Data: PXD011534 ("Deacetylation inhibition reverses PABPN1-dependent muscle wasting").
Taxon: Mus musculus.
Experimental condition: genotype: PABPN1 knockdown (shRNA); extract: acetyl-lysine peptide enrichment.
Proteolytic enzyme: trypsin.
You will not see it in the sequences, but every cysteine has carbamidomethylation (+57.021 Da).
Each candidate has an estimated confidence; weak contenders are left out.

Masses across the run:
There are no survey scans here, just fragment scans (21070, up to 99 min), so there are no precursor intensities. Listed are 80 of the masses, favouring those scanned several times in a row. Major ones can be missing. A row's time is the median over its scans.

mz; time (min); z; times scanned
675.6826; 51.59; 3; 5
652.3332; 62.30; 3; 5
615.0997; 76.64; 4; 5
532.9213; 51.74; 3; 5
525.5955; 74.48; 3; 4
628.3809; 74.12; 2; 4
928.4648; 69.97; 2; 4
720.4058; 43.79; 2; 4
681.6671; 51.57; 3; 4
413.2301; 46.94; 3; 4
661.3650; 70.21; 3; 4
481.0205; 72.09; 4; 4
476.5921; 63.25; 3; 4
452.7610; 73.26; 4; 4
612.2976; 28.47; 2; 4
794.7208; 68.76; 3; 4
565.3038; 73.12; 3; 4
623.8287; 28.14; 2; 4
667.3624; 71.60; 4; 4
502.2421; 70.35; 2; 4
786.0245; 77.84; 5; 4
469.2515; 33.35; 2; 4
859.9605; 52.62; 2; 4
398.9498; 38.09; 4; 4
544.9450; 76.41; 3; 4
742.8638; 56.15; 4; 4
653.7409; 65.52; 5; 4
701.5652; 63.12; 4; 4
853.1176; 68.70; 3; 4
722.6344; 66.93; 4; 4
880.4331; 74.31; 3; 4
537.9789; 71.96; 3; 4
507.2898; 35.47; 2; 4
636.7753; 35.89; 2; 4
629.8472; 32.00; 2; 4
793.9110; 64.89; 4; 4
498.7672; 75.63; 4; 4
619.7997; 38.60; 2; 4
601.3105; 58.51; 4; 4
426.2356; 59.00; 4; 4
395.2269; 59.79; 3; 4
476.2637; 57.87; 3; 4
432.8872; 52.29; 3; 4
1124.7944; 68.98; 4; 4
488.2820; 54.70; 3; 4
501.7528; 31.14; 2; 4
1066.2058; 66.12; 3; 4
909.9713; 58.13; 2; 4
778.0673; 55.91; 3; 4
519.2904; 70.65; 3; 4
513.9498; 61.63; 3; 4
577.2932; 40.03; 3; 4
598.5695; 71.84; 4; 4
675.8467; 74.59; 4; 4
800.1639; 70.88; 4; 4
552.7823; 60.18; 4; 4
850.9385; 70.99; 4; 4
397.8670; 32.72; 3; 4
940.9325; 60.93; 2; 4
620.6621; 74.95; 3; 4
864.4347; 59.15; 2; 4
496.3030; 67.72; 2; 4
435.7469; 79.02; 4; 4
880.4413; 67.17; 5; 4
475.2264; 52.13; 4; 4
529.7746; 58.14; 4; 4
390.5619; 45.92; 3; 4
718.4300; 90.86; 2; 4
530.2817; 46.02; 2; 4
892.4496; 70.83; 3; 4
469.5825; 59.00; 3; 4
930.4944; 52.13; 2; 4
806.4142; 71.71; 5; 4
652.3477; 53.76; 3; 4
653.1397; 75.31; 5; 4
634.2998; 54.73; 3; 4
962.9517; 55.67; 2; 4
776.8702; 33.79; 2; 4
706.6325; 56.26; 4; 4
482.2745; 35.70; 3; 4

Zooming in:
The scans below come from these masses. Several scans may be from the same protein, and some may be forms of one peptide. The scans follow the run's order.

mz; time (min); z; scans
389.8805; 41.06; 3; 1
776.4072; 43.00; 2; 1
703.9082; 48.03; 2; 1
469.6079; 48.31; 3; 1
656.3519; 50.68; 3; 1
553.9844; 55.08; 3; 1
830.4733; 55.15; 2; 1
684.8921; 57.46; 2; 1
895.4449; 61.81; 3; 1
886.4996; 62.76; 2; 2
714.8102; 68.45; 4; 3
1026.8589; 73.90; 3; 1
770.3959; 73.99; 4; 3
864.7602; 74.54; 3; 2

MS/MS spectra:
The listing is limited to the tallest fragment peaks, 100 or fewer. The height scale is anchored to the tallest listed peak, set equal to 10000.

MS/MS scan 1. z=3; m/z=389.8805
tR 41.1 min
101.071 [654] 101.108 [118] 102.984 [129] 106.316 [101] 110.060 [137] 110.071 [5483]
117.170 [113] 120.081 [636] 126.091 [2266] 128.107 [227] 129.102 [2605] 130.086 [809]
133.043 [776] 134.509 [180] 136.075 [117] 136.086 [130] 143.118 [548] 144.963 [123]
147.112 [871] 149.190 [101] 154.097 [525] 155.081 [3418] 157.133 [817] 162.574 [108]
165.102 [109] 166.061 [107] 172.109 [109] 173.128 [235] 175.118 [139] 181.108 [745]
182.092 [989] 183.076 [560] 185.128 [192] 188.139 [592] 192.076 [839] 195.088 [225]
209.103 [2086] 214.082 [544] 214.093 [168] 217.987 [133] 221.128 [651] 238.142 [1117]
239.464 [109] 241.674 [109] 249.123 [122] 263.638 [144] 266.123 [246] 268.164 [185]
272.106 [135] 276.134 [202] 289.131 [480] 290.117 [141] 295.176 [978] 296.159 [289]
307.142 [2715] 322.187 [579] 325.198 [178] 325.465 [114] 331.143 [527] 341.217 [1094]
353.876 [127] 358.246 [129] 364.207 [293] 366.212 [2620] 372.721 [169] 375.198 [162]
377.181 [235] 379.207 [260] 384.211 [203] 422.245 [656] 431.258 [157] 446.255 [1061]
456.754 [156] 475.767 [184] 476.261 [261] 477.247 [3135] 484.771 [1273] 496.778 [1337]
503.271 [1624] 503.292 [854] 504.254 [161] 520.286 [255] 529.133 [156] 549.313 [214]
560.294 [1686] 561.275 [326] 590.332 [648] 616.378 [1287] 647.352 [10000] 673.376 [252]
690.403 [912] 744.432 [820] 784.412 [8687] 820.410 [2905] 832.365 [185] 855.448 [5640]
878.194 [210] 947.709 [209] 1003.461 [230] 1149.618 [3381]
Candidates:
- QALAHGLK(+42.01)CK 99%
Source protein: Aconitate hydratase, mitochondrial (Aco2, Q99KI0)
Annotated peaks: y5 at 647.352, y6 at 784.412, y7 at 855.448, H immonium at 110.071, y3 at 477.247, y2 at 307.142, b4-H2O at 366.212, y1-H2O at 129.102, K(ac)-NH3 immonium at 126.091, AH internal at 209.103, b6-H2O at 560.294, b5-H2O at 503.271, y8 2+ at 484.771, GLK(+42.01) internal at 341.217, b2-H2O at 182.092, b3-H2O at 295.176, y1 at 147.112, AL-CO internal at 157.133, y1-NH3 at 130.086, C(cam) immonium at 133.043, AH-CO internal at 181.108, b8-H2O 2+ at 422.245, a1 at 101.071, y4 at 590.332, LAH internal at 322.187, b2-NH3 at 183.076, K(ac) immonium at 143.118, K(+42.01)C internal at 331.143, y2-H2O at 289.131, b6-NH3 at 561.275, b3-NH3 at 296.159, y8-NH3 2+ at 476.261, LAHG internal at 379.207, y9 2+ at 520.286, b7-H2O at 673.376, AHG internal at 266.123, HG internal at 195.088, AL internal at 185.128, b5-NH3 at 504.254, y2-NH3 at 290.117, K immonium at 101.108, a2 at 172.109

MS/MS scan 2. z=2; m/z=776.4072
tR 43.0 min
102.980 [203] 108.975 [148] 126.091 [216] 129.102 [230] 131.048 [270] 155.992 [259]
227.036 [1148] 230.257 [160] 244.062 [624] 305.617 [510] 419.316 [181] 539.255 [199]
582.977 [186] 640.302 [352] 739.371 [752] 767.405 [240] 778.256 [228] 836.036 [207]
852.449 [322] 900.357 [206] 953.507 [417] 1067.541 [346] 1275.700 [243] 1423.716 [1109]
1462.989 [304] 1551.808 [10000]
Candidates:
- KGEK(+42.01)NTIVTSYNR 98%
Source protein: Aconitate hydratase, mitochondrial (Aco2, Q99KI0)
Annotated peaks: p at 1551.808, y12 at 1423.716, y6 at 739.371, y8 at 953.507, y5 at 640.302, y9 at 1067.541, y7 at 852.449, p-H2O 2+ at 767.405, K(ac)-NH3 immonium at 126.091, y4 at 539.255

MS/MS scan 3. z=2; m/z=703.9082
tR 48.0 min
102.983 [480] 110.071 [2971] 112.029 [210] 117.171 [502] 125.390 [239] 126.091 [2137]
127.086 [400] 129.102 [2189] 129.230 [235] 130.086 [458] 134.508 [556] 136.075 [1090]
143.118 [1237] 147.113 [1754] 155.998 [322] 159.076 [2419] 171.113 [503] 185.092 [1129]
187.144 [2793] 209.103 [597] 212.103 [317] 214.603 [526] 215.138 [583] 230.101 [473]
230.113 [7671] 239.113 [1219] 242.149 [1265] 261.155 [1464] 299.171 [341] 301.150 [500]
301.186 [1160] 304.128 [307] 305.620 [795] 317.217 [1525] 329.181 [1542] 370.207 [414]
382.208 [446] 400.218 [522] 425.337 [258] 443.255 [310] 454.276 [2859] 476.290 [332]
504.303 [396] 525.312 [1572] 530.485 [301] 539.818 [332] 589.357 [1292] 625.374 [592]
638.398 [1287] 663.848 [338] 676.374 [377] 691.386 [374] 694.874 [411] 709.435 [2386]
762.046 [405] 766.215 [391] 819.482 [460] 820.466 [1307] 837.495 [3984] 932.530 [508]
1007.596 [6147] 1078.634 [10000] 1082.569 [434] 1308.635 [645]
Candidates:
- SAAVAK(+42.01)QALAHGLK 99%
Source protein: Aconitate hydratase, mitochondrial (Aco2, Q99KI0)
Annotated peaks: y10 at 1078.634, b3 at 230.113, y9 at 1007.596, y8 at 837.495, H immonium at 110.071, y4 at 454.276, b2 at 159.076, y7 at 709.435, y1-H2O at 129.102, K(ac)-NH3 immonium at 126.091, y1 at 147.113, y5 at 525.312, b4 at 329.181, y3 at 317.217, y8-NH3 at 820.466, y11 2+ at 589.357, y6 at 638.398, AK(+42.01) internal at 242.149, K(ac) immonium at 143.118, a4 at 301.186, AH internal at 209.103, b5 at 400.218, AV internal at 171.113, y1-NH3 at 130.086, b5-H2O at 382.208, AK(+42.01)Q internal at 370.207, y9 2+ at 504.303, K(+42.01)Q internal at 299.171, y10 2+ at 539.818, b3-H2O at 212.103

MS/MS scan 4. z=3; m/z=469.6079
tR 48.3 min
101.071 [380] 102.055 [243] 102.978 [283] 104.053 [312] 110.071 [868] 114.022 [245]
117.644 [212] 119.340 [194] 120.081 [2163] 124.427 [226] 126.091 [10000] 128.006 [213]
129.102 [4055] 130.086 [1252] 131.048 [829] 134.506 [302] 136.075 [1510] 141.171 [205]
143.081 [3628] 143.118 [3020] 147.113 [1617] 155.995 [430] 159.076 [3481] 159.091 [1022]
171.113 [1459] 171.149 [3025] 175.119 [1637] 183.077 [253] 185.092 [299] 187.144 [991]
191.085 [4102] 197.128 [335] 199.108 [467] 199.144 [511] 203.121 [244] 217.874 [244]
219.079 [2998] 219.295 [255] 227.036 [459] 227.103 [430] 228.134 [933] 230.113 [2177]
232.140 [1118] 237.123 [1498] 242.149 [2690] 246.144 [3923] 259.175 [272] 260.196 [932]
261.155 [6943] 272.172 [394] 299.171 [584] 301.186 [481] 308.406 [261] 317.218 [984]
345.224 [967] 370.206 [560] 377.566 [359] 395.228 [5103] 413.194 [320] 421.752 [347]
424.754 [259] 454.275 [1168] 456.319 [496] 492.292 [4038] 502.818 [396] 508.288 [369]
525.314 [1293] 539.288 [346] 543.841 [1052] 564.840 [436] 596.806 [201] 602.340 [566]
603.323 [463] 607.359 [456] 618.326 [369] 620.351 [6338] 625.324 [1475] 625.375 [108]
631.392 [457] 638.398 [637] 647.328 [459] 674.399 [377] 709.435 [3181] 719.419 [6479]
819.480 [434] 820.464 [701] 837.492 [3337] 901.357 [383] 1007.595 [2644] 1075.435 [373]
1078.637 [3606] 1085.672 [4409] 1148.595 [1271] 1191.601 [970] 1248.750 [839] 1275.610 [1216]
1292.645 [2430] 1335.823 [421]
Same neutral mass as scan 3, at another charge and at about the same time. The peaks in common include scan 3's y3, y4, y5, y6, y7, y8, y9 and y10.
Candidates:
- SAAVAK(+42.01)QALAHGLK 99%
Source protein: Aconitate hydratase, mitochondrial (Aco2, Q99KI0)
Annotated peaks: K(ac)-NH3 immonium at 126.091, y1-H2O at 129.102, y10 at 1078.637, b2 at 159.076, y8 at 837.492, y7 at 709.435, K(ac) immonium at 143.118, AAV internal at 242.149, y9 at 1007.595, b3 at 230.113, y1 at 147.113, y5 at 525.314, y1-NH3 at 130.086, y4 at 454.275, y3 at 317.218, y2 at 260.196, H immonium at 110.071, y12 at 1248.750, y8-NH3 at 820.464, y6 at 638.398, AK(+42.01)Q internal at 370.206, Q immonium at 101.071, y5-NH3 at 508.288

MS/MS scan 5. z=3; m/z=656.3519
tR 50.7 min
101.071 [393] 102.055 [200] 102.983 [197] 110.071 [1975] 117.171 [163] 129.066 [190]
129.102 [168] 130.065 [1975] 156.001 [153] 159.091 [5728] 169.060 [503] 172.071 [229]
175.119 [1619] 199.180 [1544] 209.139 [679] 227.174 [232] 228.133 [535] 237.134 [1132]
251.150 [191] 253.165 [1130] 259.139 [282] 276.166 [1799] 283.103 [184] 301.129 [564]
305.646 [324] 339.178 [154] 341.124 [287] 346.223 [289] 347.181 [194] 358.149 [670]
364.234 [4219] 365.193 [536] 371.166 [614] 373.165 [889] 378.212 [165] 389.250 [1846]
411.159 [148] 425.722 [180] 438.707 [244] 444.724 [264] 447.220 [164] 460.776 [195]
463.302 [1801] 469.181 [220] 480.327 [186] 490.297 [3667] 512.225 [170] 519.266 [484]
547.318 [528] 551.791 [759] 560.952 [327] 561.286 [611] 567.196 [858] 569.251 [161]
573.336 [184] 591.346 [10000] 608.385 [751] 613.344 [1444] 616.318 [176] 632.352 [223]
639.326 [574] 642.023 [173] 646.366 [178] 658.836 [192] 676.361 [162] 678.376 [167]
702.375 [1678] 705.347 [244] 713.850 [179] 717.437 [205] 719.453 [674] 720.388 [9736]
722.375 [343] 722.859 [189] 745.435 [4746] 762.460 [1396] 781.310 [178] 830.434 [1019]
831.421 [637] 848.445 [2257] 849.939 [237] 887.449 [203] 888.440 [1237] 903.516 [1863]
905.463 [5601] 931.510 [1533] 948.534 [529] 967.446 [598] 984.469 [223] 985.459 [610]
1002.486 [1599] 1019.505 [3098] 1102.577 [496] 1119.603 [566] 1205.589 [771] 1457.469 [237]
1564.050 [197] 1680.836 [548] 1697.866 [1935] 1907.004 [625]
Candidates: unknown

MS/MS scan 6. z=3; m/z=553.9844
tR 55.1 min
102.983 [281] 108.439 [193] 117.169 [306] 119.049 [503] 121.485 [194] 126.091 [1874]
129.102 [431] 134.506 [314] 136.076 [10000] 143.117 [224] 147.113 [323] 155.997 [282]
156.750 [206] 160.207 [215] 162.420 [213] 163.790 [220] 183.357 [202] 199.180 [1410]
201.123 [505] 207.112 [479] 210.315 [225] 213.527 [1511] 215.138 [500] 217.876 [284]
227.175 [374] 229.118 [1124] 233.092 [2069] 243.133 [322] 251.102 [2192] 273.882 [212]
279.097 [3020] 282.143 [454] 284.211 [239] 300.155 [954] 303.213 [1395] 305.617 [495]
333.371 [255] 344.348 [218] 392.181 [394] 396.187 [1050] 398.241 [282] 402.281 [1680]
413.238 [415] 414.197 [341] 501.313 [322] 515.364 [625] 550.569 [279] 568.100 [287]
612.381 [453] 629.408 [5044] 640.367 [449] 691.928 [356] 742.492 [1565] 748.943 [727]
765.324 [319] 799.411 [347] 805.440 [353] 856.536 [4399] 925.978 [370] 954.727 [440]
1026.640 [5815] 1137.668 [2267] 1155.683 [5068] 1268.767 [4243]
Candidates:
- YDLLEK(+42.01)NINIVRK 99%
Source protein: Aconitate hydratase, mitochondrial (Aco2, Q99KI0)
Annotated peaks: Y immonium at 136.076, y8 at 1026.640, y9 at 1155.683, y5 at 629.408, y7 at 856.536, y10 at 1268.767, b2 at 279.097, y9-H2O at 1137.668, a2 at 251.102, K(ac)-NH3 immonium at 126.091, y3 at 402.281, y6 at 742.492, LL-CO internal at 199.180, y2 at 303.213, DL internal at 229.118, EK(+42.01)N-H2O internal at 396.187, EK(+42.01) internal at 300.155, y12 2+ at 748.943, y4 at 515.364, DL-CO internal at 201.123, LE-CO internal at 215.138, EK(+42.01)-H2O internal at 282.143, y5-NH3 at 612.381, y1-H2O at 129.102, LEK(+42.01) internal at 413.238, b3 at 392.181, LL internal at 227.175, EK(+42.01)N internal at 414.197, y1 at 147.113, LE internal at 243.133, K(+42.01)NI internal at 398.241, K(ac) immonium at 143.117

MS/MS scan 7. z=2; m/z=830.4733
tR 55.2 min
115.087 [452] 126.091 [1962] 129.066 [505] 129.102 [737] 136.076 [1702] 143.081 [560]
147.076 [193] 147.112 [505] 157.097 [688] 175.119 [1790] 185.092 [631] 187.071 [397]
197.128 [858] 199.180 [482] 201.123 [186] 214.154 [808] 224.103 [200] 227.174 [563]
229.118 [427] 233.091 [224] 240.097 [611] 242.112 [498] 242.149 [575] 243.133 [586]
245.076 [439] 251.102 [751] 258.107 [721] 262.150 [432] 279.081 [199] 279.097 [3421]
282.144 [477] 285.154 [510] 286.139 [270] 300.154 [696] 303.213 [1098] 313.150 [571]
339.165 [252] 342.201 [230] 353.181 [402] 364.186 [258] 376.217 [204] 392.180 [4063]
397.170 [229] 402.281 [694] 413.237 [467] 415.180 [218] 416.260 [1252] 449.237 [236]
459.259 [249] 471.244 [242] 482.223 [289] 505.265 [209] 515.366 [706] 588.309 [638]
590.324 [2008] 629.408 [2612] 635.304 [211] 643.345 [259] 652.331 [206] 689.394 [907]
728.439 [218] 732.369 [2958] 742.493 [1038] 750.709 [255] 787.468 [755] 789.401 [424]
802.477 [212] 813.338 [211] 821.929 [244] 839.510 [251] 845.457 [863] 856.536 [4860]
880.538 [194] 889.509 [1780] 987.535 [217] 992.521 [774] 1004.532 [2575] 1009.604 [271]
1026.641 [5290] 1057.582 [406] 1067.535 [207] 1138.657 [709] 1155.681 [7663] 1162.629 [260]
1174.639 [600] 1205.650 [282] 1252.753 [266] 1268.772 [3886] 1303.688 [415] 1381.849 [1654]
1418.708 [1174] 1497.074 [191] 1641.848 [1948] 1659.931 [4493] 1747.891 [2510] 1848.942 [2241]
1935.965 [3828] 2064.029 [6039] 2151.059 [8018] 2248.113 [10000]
Same neutral mass as scan 6, at another charge and at about the same time. The peaks in common include scan 6's y3, y4, y5, y6, y7, y8, y9 and y10.
Candidates:
- YDLLEK(+42.01)NINIVRK 99%
Source protein: Aconitate hydratase, mitochondrial (Aco2, Q99KI0)
Annotated peaks: y9 at 1155.681, y8 at 1026.641, y7 at 856.536, p at 1659.931, b3 at 392.180, y10 at 1268.772, b2 at 279.097, y5 at 629.408, K(ac)-NH3 immonium at 126.091, Y immonium at 136.076, y11 at 1381.849, y2 at 303.213, y6 at 742.493, a2 at 251.102, y1-H2O at 129.102, y9-NH3 at 1138.657, y4 at 515.366, y3 at 402.281, y1 at 147.112, LEK(+42.01) internal at 413.237, y8-NH3 at 1009.604, a3 at 364.186, y7-NH3 at 839.510, DLLE internal at 471.244, DLL internal at 342.201, b4 at 505.265

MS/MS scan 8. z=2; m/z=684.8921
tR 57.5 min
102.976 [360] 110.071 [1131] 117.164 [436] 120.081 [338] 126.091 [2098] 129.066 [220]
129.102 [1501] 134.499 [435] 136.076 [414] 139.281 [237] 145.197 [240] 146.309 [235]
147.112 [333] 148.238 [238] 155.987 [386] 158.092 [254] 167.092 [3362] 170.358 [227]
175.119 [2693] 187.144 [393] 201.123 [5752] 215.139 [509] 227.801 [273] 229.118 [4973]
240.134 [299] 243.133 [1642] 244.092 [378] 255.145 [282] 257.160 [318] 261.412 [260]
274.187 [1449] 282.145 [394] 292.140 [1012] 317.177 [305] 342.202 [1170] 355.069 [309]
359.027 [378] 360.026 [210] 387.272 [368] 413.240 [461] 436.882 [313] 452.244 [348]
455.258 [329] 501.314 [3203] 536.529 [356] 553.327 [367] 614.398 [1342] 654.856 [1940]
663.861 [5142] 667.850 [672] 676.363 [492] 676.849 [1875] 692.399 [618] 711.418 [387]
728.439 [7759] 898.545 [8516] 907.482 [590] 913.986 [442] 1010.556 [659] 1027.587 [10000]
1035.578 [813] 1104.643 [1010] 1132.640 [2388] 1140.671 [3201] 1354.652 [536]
Candidates:
- DLLEK(+42.01)NINIVR 99%
Source protein: Aconitate hydratase, mitochondrial (Aco2, Q99KI0)
Annotated peaks: y8 at 1027.587, y7 at 898.545, y6 at 728.439, a2 at 201.123, b2 at 229.118, y4 at 501.314, y9 at 1140.671, y1 at 175.119, K(ac)-NH3 immonium at 126.091, LE internal at 243.133, y2 at 274.187, y5 at 614.398, b3 at 342.202, y8-NH3 at 1010.556, LE-CO internal at 215.139, LEK(+42.01) internal at 413.240, y6-NH3 at 711.418, y3 at 387.272, NINI internal at 455.258, y2-NH3 at 257.160, y1-NH3 at 158.092

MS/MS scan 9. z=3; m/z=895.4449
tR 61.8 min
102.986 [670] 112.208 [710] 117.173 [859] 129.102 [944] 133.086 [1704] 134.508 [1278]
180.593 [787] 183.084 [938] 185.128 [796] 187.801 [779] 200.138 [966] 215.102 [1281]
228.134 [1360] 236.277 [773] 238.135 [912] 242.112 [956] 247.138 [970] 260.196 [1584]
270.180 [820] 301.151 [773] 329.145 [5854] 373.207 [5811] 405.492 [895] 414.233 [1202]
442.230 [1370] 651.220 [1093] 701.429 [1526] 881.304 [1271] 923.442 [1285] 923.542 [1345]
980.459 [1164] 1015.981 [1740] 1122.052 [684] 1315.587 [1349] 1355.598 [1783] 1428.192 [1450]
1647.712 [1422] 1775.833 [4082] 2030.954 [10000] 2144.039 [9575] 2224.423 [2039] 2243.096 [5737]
Candidates:
- DVGGIVLANACGPCIGQWDRK(+42.01)DIK 90%
Source protein: Aconitate hydratase, mitochondrial (Aco2, Q99KI0)
Annotated peaks: y17 at 2030.954, y18 at 2144.039, b4 at 329.145, y19 at 2243.096, y17 2+ at 1015.981, y2 at 260.196, y5 at 701.429, b5 at 442.230, GGI internal at 228.134, y15 2+ at 923.442, b2 at 215.102, a5 at 414.233, y16 2+ at 980.459, y1-H2O at 129.102, GIV internal at 270.180, LA internal at 185.128, a4 at 301.151, y19 2+ at 1122.052

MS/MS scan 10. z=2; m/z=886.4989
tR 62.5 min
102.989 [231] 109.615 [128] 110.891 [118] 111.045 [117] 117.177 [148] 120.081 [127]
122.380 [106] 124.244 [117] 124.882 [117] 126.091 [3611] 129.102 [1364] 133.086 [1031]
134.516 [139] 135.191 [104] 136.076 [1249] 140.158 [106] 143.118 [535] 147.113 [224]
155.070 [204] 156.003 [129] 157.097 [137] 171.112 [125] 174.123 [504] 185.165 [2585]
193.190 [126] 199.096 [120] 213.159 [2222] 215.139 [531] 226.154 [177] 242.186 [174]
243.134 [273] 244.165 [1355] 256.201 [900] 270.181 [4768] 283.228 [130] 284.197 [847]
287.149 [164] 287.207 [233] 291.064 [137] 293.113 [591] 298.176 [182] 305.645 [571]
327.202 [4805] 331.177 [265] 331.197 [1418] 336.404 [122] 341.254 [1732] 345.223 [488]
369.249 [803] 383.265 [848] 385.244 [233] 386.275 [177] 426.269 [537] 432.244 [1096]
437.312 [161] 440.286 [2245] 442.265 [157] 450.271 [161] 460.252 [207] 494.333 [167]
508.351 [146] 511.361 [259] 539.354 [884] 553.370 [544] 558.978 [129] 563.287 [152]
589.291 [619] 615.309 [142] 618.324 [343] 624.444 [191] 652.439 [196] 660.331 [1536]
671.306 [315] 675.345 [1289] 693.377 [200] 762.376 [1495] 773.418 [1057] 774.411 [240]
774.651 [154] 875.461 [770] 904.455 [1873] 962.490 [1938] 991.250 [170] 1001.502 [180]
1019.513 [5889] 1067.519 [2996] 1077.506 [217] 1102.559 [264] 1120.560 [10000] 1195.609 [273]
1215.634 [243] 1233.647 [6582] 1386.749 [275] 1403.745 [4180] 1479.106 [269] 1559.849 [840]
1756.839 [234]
Candidates:
- VIGVK(+42.01)LTGSLSGWTSPK 99%
Source protein: Aconitate hydratase, mitochondrial (Aco2, Q99KI0)
Annotated peaks: y11 at 1120.560, y12 at 1233.647, y10 at 1019.513, GVK(+42.01) internal at 327.202, b3 at 270.181, y13 at 1403.745, K(ac)-NH3 immonium at 126.091, a2 at 185.165, IGVK(+42.01) internal at 440.286, b2 at 213.159, y9 at 962.490, a4 at 341.254, y7 at 762.376, y3 at 331.197, y1-H2O at 129.102, y2 at 244.165, y6 at 675.345, y4 at 432.244, K(+42.01)L-CO internal at 256.201, b5 at 539.354, VK(+42.01)L internal at 383.265, K(+42.01)L internal at 284.197, y15 at 1559.849, b4 at 369.249, y8 at 875.461, K(ac) immonium at 143.118, LT internal at 215.139, y5 at 618.324, y11-H2O at 1102.559, a5 at 511.361, y12-H2O at 1215.634, K(+42.01)LT internal at 385.244, y1 at 147.113, y13-H2O 2+ at 693.377, b6 at 652.439, a6 at 624.444, y10-H2O at 1001.502, y2-H2O at 226.154, a3 at 242.186, K(+42.01)LTG internal at 442.265, GV internal at 157.097, IG internal at 171.112

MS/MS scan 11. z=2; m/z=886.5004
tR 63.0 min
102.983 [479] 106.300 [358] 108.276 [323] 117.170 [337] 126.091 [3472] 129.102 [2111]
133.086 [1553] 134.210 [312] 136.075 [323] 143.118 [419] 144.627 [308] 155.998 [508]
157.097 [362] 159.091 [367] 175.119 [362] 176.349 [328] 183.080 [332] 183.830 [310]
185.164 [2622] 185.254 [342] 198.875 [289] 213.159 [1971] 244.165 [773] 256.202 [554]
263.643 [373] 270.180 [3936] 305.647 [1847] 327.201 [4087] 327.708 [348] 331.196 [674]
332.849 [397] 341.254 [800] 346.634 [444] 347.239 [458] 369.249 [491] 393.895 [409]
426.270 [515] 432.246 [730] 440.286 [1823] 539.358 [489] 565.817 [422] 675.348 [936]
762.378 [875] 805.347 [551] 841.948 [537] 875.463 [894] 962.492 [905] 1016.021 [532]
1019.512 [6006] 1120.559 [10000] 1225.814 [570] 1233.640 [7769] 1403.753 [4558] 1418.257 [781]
The same precursor as scan 10 and at about the same time. Recurring here: scan 10's y6, y7, y8, y9, y10, y11, y12 and y13.
Candidates:
- VIGVK(+42.01)LTGSLSGWTSPK 99%
Source protein: Aconitate hydratase, mitochondrial (Aco2, Q99KI0)
Annotated peaks: y11 at 1120.559, y12 at 1233.640, y10 at 1019.512, y13 at 1403.753, GVK(+42.01) internal at 327.201, b3 at 270.180, K(ac)-NH3 immonium at 126.091, a2 at 185.164, y1-H2O at 129.102, b2 at 213.159, IGVK(+42.01) internal at 440.286, y6 at 675.348, y9 at 962.492, y8 at 875.463, y7 at 762.378, a4 at 341.254, y2 at 244.165, y4 at 432.246, y3 at 331.196, b4 at 369.249, b5 at 539.358, K(ac) immonium at 143.118, W immonium at 159.091, GV internal at 157.097

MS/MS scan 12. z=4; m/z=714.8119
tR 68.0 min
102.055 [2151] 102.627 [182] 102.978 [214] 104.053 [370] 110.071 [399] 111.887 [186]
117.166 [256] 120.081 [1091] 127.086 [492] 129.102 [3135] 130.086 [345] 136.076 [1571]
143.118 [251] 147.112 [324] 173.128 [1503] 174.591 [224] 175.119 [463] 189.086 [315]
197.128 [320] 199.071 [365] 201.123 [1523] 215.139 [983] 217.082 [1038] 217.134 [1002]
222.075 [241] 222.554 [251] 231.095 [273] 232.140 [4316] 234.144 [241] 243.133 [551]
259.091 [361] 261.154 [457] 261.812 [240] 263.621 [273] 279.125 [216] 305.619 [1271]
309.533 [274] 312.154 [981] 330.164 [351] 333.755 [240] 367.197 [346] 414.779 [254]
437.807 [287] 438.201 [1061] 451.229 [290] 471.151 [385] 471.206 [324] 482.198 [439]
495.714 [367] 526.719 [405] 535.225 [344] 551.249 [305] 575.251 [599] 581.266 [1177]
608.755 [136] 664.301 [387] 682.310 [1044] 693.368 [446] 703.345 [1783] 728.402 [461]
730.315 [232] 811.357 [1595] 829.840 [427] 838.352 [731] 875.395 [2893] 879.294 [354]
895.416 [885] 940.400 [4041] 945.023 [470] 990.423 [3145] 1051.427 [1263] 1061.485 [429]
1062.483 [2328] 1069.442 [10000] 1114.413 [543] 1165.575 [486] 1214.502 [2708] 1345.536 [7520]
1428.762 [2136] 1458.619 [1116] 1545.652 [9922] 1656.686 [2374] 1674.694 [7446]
Candidates: no reliable match

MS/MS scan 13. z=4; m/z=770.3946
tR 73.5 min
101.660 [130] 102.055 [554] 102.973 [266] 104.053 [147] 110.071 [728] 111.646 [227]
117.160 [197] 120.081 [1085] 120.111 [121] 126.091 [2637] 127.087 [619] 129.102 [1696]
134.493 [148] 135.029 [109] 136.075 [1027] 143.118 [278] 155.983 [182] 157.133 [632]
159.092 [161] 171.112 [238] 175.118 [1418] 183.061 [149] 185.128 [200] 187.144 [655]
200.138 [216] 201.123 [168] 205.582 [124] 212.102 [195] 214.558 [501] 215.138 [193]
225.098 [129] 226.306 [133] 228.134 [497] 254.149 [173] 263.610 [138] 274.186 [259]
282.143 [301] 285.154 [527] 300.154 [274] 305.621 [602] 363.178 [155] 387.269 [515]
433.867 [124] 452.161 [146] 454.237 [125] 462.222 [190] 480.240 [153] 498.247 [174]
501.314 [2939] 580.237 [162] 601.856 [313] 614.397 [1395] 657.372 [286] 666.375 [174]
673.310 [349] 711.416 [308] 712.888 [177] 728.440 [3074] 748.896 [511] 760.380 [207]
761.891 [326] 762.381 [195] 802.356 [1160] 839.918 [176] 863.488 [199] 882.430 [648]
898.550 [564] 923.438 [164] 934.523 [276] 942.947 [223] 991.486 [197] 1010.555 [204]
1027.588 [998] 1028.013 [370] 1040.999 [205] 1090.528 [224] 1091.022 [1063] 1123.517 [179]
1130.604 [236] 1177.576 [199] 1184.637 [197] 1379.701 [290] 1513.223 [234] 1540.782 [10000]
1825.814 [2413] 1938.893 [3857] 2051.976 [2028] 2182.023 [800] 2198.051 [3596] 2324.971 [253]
Relative to scan 8, the neutral mass is about 1709.78 Da heavier. Shared peaks include that scan's y1, y2, y3, y4, y5, y6, y7 and y8. Shifted by that mass: scan 8's b2 to 1938.893 (b16 here), b3 to 2051.976 (b17 here).
Candidates:
- VAMSHFEPSEYIRYDLLEK(+42.01)NINIVR 99%
Source protein: Aconitate hydratase, mitochondrial (Aco2, Q99KI0)
Annotated peaks: b16 at 1938.893, y6 at 728.440, y4 at 501.314, K(ac)-NH3 immonium at 126.091, b15 at 1825.814, b17 at 2051.976, y1 at 175.118, y5 at 614.397, b7 at 802.356, F immonium at 120.081, b18 2+ at 1091.022, Y immonium at 136.075, y8 at 1027.588, H immonium at 110.071, y7 at 898.550, E immonium at 102.055, K(+42.01)N internal at 285.154, y3 at 387.269, NI internal at 228.134, b6 at 673.310, y6-NH3 at 711.416, EK(+42.01)-H2O internal at 282.143, a2 at 143.118, EK(+42.01) internal at 300.154, y2 at 274.186, b2 at 171.112, y18-NH3 2+ at 1130.604, NI-CO internal at 200.138, y8-NH3 at 1010.555, M immonium at 104.053, SH internal at 225.098

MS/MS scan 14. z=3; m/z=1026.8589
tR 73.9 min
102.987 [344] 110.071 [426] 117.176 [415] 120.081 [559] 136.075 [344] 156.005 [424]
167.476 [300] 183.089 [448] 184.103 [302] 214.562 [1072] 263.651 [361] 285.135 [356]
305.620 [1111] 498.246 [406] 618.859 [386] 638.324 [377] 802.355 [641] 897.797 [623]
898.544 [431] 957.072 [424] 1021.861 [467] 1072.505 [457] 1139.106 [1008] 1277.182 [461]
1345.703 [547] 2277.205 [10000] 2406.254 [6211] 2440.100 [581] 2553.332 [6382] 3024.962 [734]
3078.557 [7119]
Candidates:
- VAMSHFEPSEYIRYDLLEK(+42.01)NINIVR 60%
- something else 40%
Source protein: Aconitate hydratase, mitochondrial (Aco2, Q99KI0), if the peptide is right
Annotated peaks: y18 at 2277.205, p at 3078.557, y20 at 2553.332, y19 at 2406.254, y18 2+ at 1139.106, b7 at 802.355, F immonium at 120.081, y21 2+ at 1345.703, y20 2+ at 1277.182, y7 at 898.544, H immonium at 110.071, y10-NH3 2+ at 618.859, HF internal at 285.135, Y immonium at 136.075

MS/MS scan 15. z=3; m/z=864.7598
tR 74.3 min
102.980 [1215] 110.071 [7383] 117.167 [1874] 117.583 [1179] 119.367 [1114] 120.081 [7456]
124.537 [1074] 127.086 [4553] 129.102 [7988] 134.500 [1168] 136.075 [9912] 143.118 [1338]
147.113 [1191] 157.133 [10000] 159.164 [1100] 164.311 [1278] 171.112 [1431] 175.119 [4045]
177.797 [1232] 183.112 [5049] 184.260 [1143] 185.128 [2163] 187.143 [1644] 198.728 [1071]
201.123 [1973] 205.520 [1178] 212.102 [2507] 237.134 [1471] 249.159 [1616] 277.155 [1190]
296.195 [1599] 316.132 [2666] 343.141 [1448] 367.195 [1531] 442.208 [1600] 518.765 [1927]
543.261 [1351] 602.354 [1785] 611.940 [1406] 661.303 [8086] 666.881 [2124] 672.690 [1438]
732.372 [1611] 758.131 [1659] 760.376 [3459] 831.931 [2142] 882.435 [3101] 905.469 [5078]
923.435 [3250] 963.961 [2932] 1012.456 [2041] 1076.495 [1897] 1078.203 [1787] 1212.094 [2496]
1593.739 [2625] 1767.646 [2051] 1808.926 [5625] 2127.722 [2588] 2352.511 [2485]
Candidates: none found

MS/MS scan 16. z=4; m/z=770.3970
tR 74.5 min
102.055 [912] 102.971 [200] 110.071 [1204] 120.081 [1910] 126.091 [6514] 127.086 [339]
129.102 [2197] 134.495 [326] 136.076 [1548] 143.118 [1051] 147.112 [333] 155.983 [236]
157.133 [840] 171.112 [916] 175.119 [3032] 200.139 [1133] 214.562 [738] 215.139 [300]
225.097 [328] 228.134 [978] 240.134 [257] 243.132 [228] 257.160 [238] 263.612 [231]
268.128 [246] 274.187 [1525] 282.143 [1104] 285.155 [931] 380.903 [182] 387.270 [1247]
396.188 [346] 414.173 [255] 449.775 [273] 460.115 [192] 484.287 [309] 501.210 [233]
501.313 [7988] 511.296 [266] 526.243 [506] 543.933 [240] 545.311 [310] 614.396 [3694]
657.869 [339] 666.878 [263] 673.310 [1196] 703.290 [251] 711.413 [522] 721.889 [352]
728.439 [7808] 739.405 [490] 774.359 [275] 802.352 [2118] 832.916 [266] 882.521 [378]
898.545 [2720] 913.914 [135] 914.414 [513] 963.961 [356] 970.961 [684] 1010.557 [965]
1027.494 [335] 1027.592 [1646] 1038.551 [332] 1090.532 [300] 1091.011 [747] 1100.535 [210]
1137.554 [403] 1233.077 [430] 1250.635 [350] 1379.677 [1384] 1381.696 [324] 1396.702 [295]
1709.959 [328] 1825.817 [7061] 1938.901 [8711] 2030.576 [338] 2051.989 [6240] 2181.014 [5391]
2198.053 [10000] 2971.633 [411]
The same precursor as scan 13. The peaks in common include that scan's y1, y2, y3, y4, y5, y6, y7 and y8.
Candidates:
- VAMSHFEPSEYIRYDLLEK(+42.01)NINIVR 99%
Source protein: Aconitate hydratase, mitochondrial (Aco2, Q99KI0)
Annotated peaks: b16 at 1938.901, y4 at 501.313, y6 at 728.439, b15 at 1825.817, K(ac)-NH3 immonium at 126.091, b17 at 2051.989, b18 at 2181.014, y5 at 614.396, y1 at 175.119, y7 at 898.545, b7 at 802.352, F immonium at 120.081, y8 at 1027.592, Y immonium at 136.076, y2 at 274.187, y3 at 387.270, H immonium at 110.071, b6 at 673.310, NI-CO internal at 200.139, a2 at 143.118, NI internal at 228.134, y8-NH3 at 1010.557, K(+42.01)N internal at 285.155, b2 at 171.112, E immonium at 102.055, b18 2+ at 1091.011, y6-NH3 at 711.413, b5 at 526.243, y16-NH3 2+ at 1038.551, SH internal at 225.097, y4-NH3 at 484.287, LE-CO internal at 215.139, a7 at 774.359, y7 2+ at 449.775, HFE internal at 414.173, y2-NH3 at 257.160, SHFE internal at 501.210, LE internal at 243.132

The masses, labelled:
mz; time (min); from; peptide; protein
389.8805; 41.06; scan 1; QALAHGLK(+42.01)CK; Aco2
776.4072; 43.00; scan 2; KGEK(+42.01)NTIVTSYNR; Aco2
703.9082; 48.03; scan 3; SAAVAK(+42.01)QALAHGLK; Aco2
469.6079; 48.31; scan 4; SAAVAK(+42.01)QALAHGLK; Aco2
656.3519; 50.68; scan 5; unassigned; -
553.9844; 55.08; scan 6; YDLLEK(+42.01)NINIVRK; Aco2
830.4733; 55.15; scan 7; YDLLEK(+42.01)NINIVRK; Aco2
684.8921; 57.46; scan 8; DLLEK(+42.01)NINIVR; Aco2
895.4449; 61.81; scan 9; DVGGIVLANACGPCIGQWDRK(+42.01)DIK; Aco2
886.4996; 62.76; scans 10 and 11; VIGVK(+42.01)LTGSLSGWTSPK; Aco2
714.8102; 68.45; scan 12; unassigned; -
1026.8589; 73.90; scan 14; VAMSHFEPSEYIRYDLLEK(+42.01)NINIVR (uncertain); Aco2, if the peptide is right
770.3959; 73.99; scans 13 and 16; VAMSHFEPSEYIRYDLLEK(+42.01)NINIVR; Aco2
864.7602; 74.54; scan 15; unassigned; -

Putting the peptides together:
- Scans 1, 2, 3, 4, 6, 7, 8, 9, 10, 11, 13 and 16: 8 peptides of Aconitate hydratase, mitochondrial (Aco2, Q99KI0). These scans cover residues 32-57, 229-245, 396-411 and 438-474 of its 780 residues. Scan 14 may belong here too.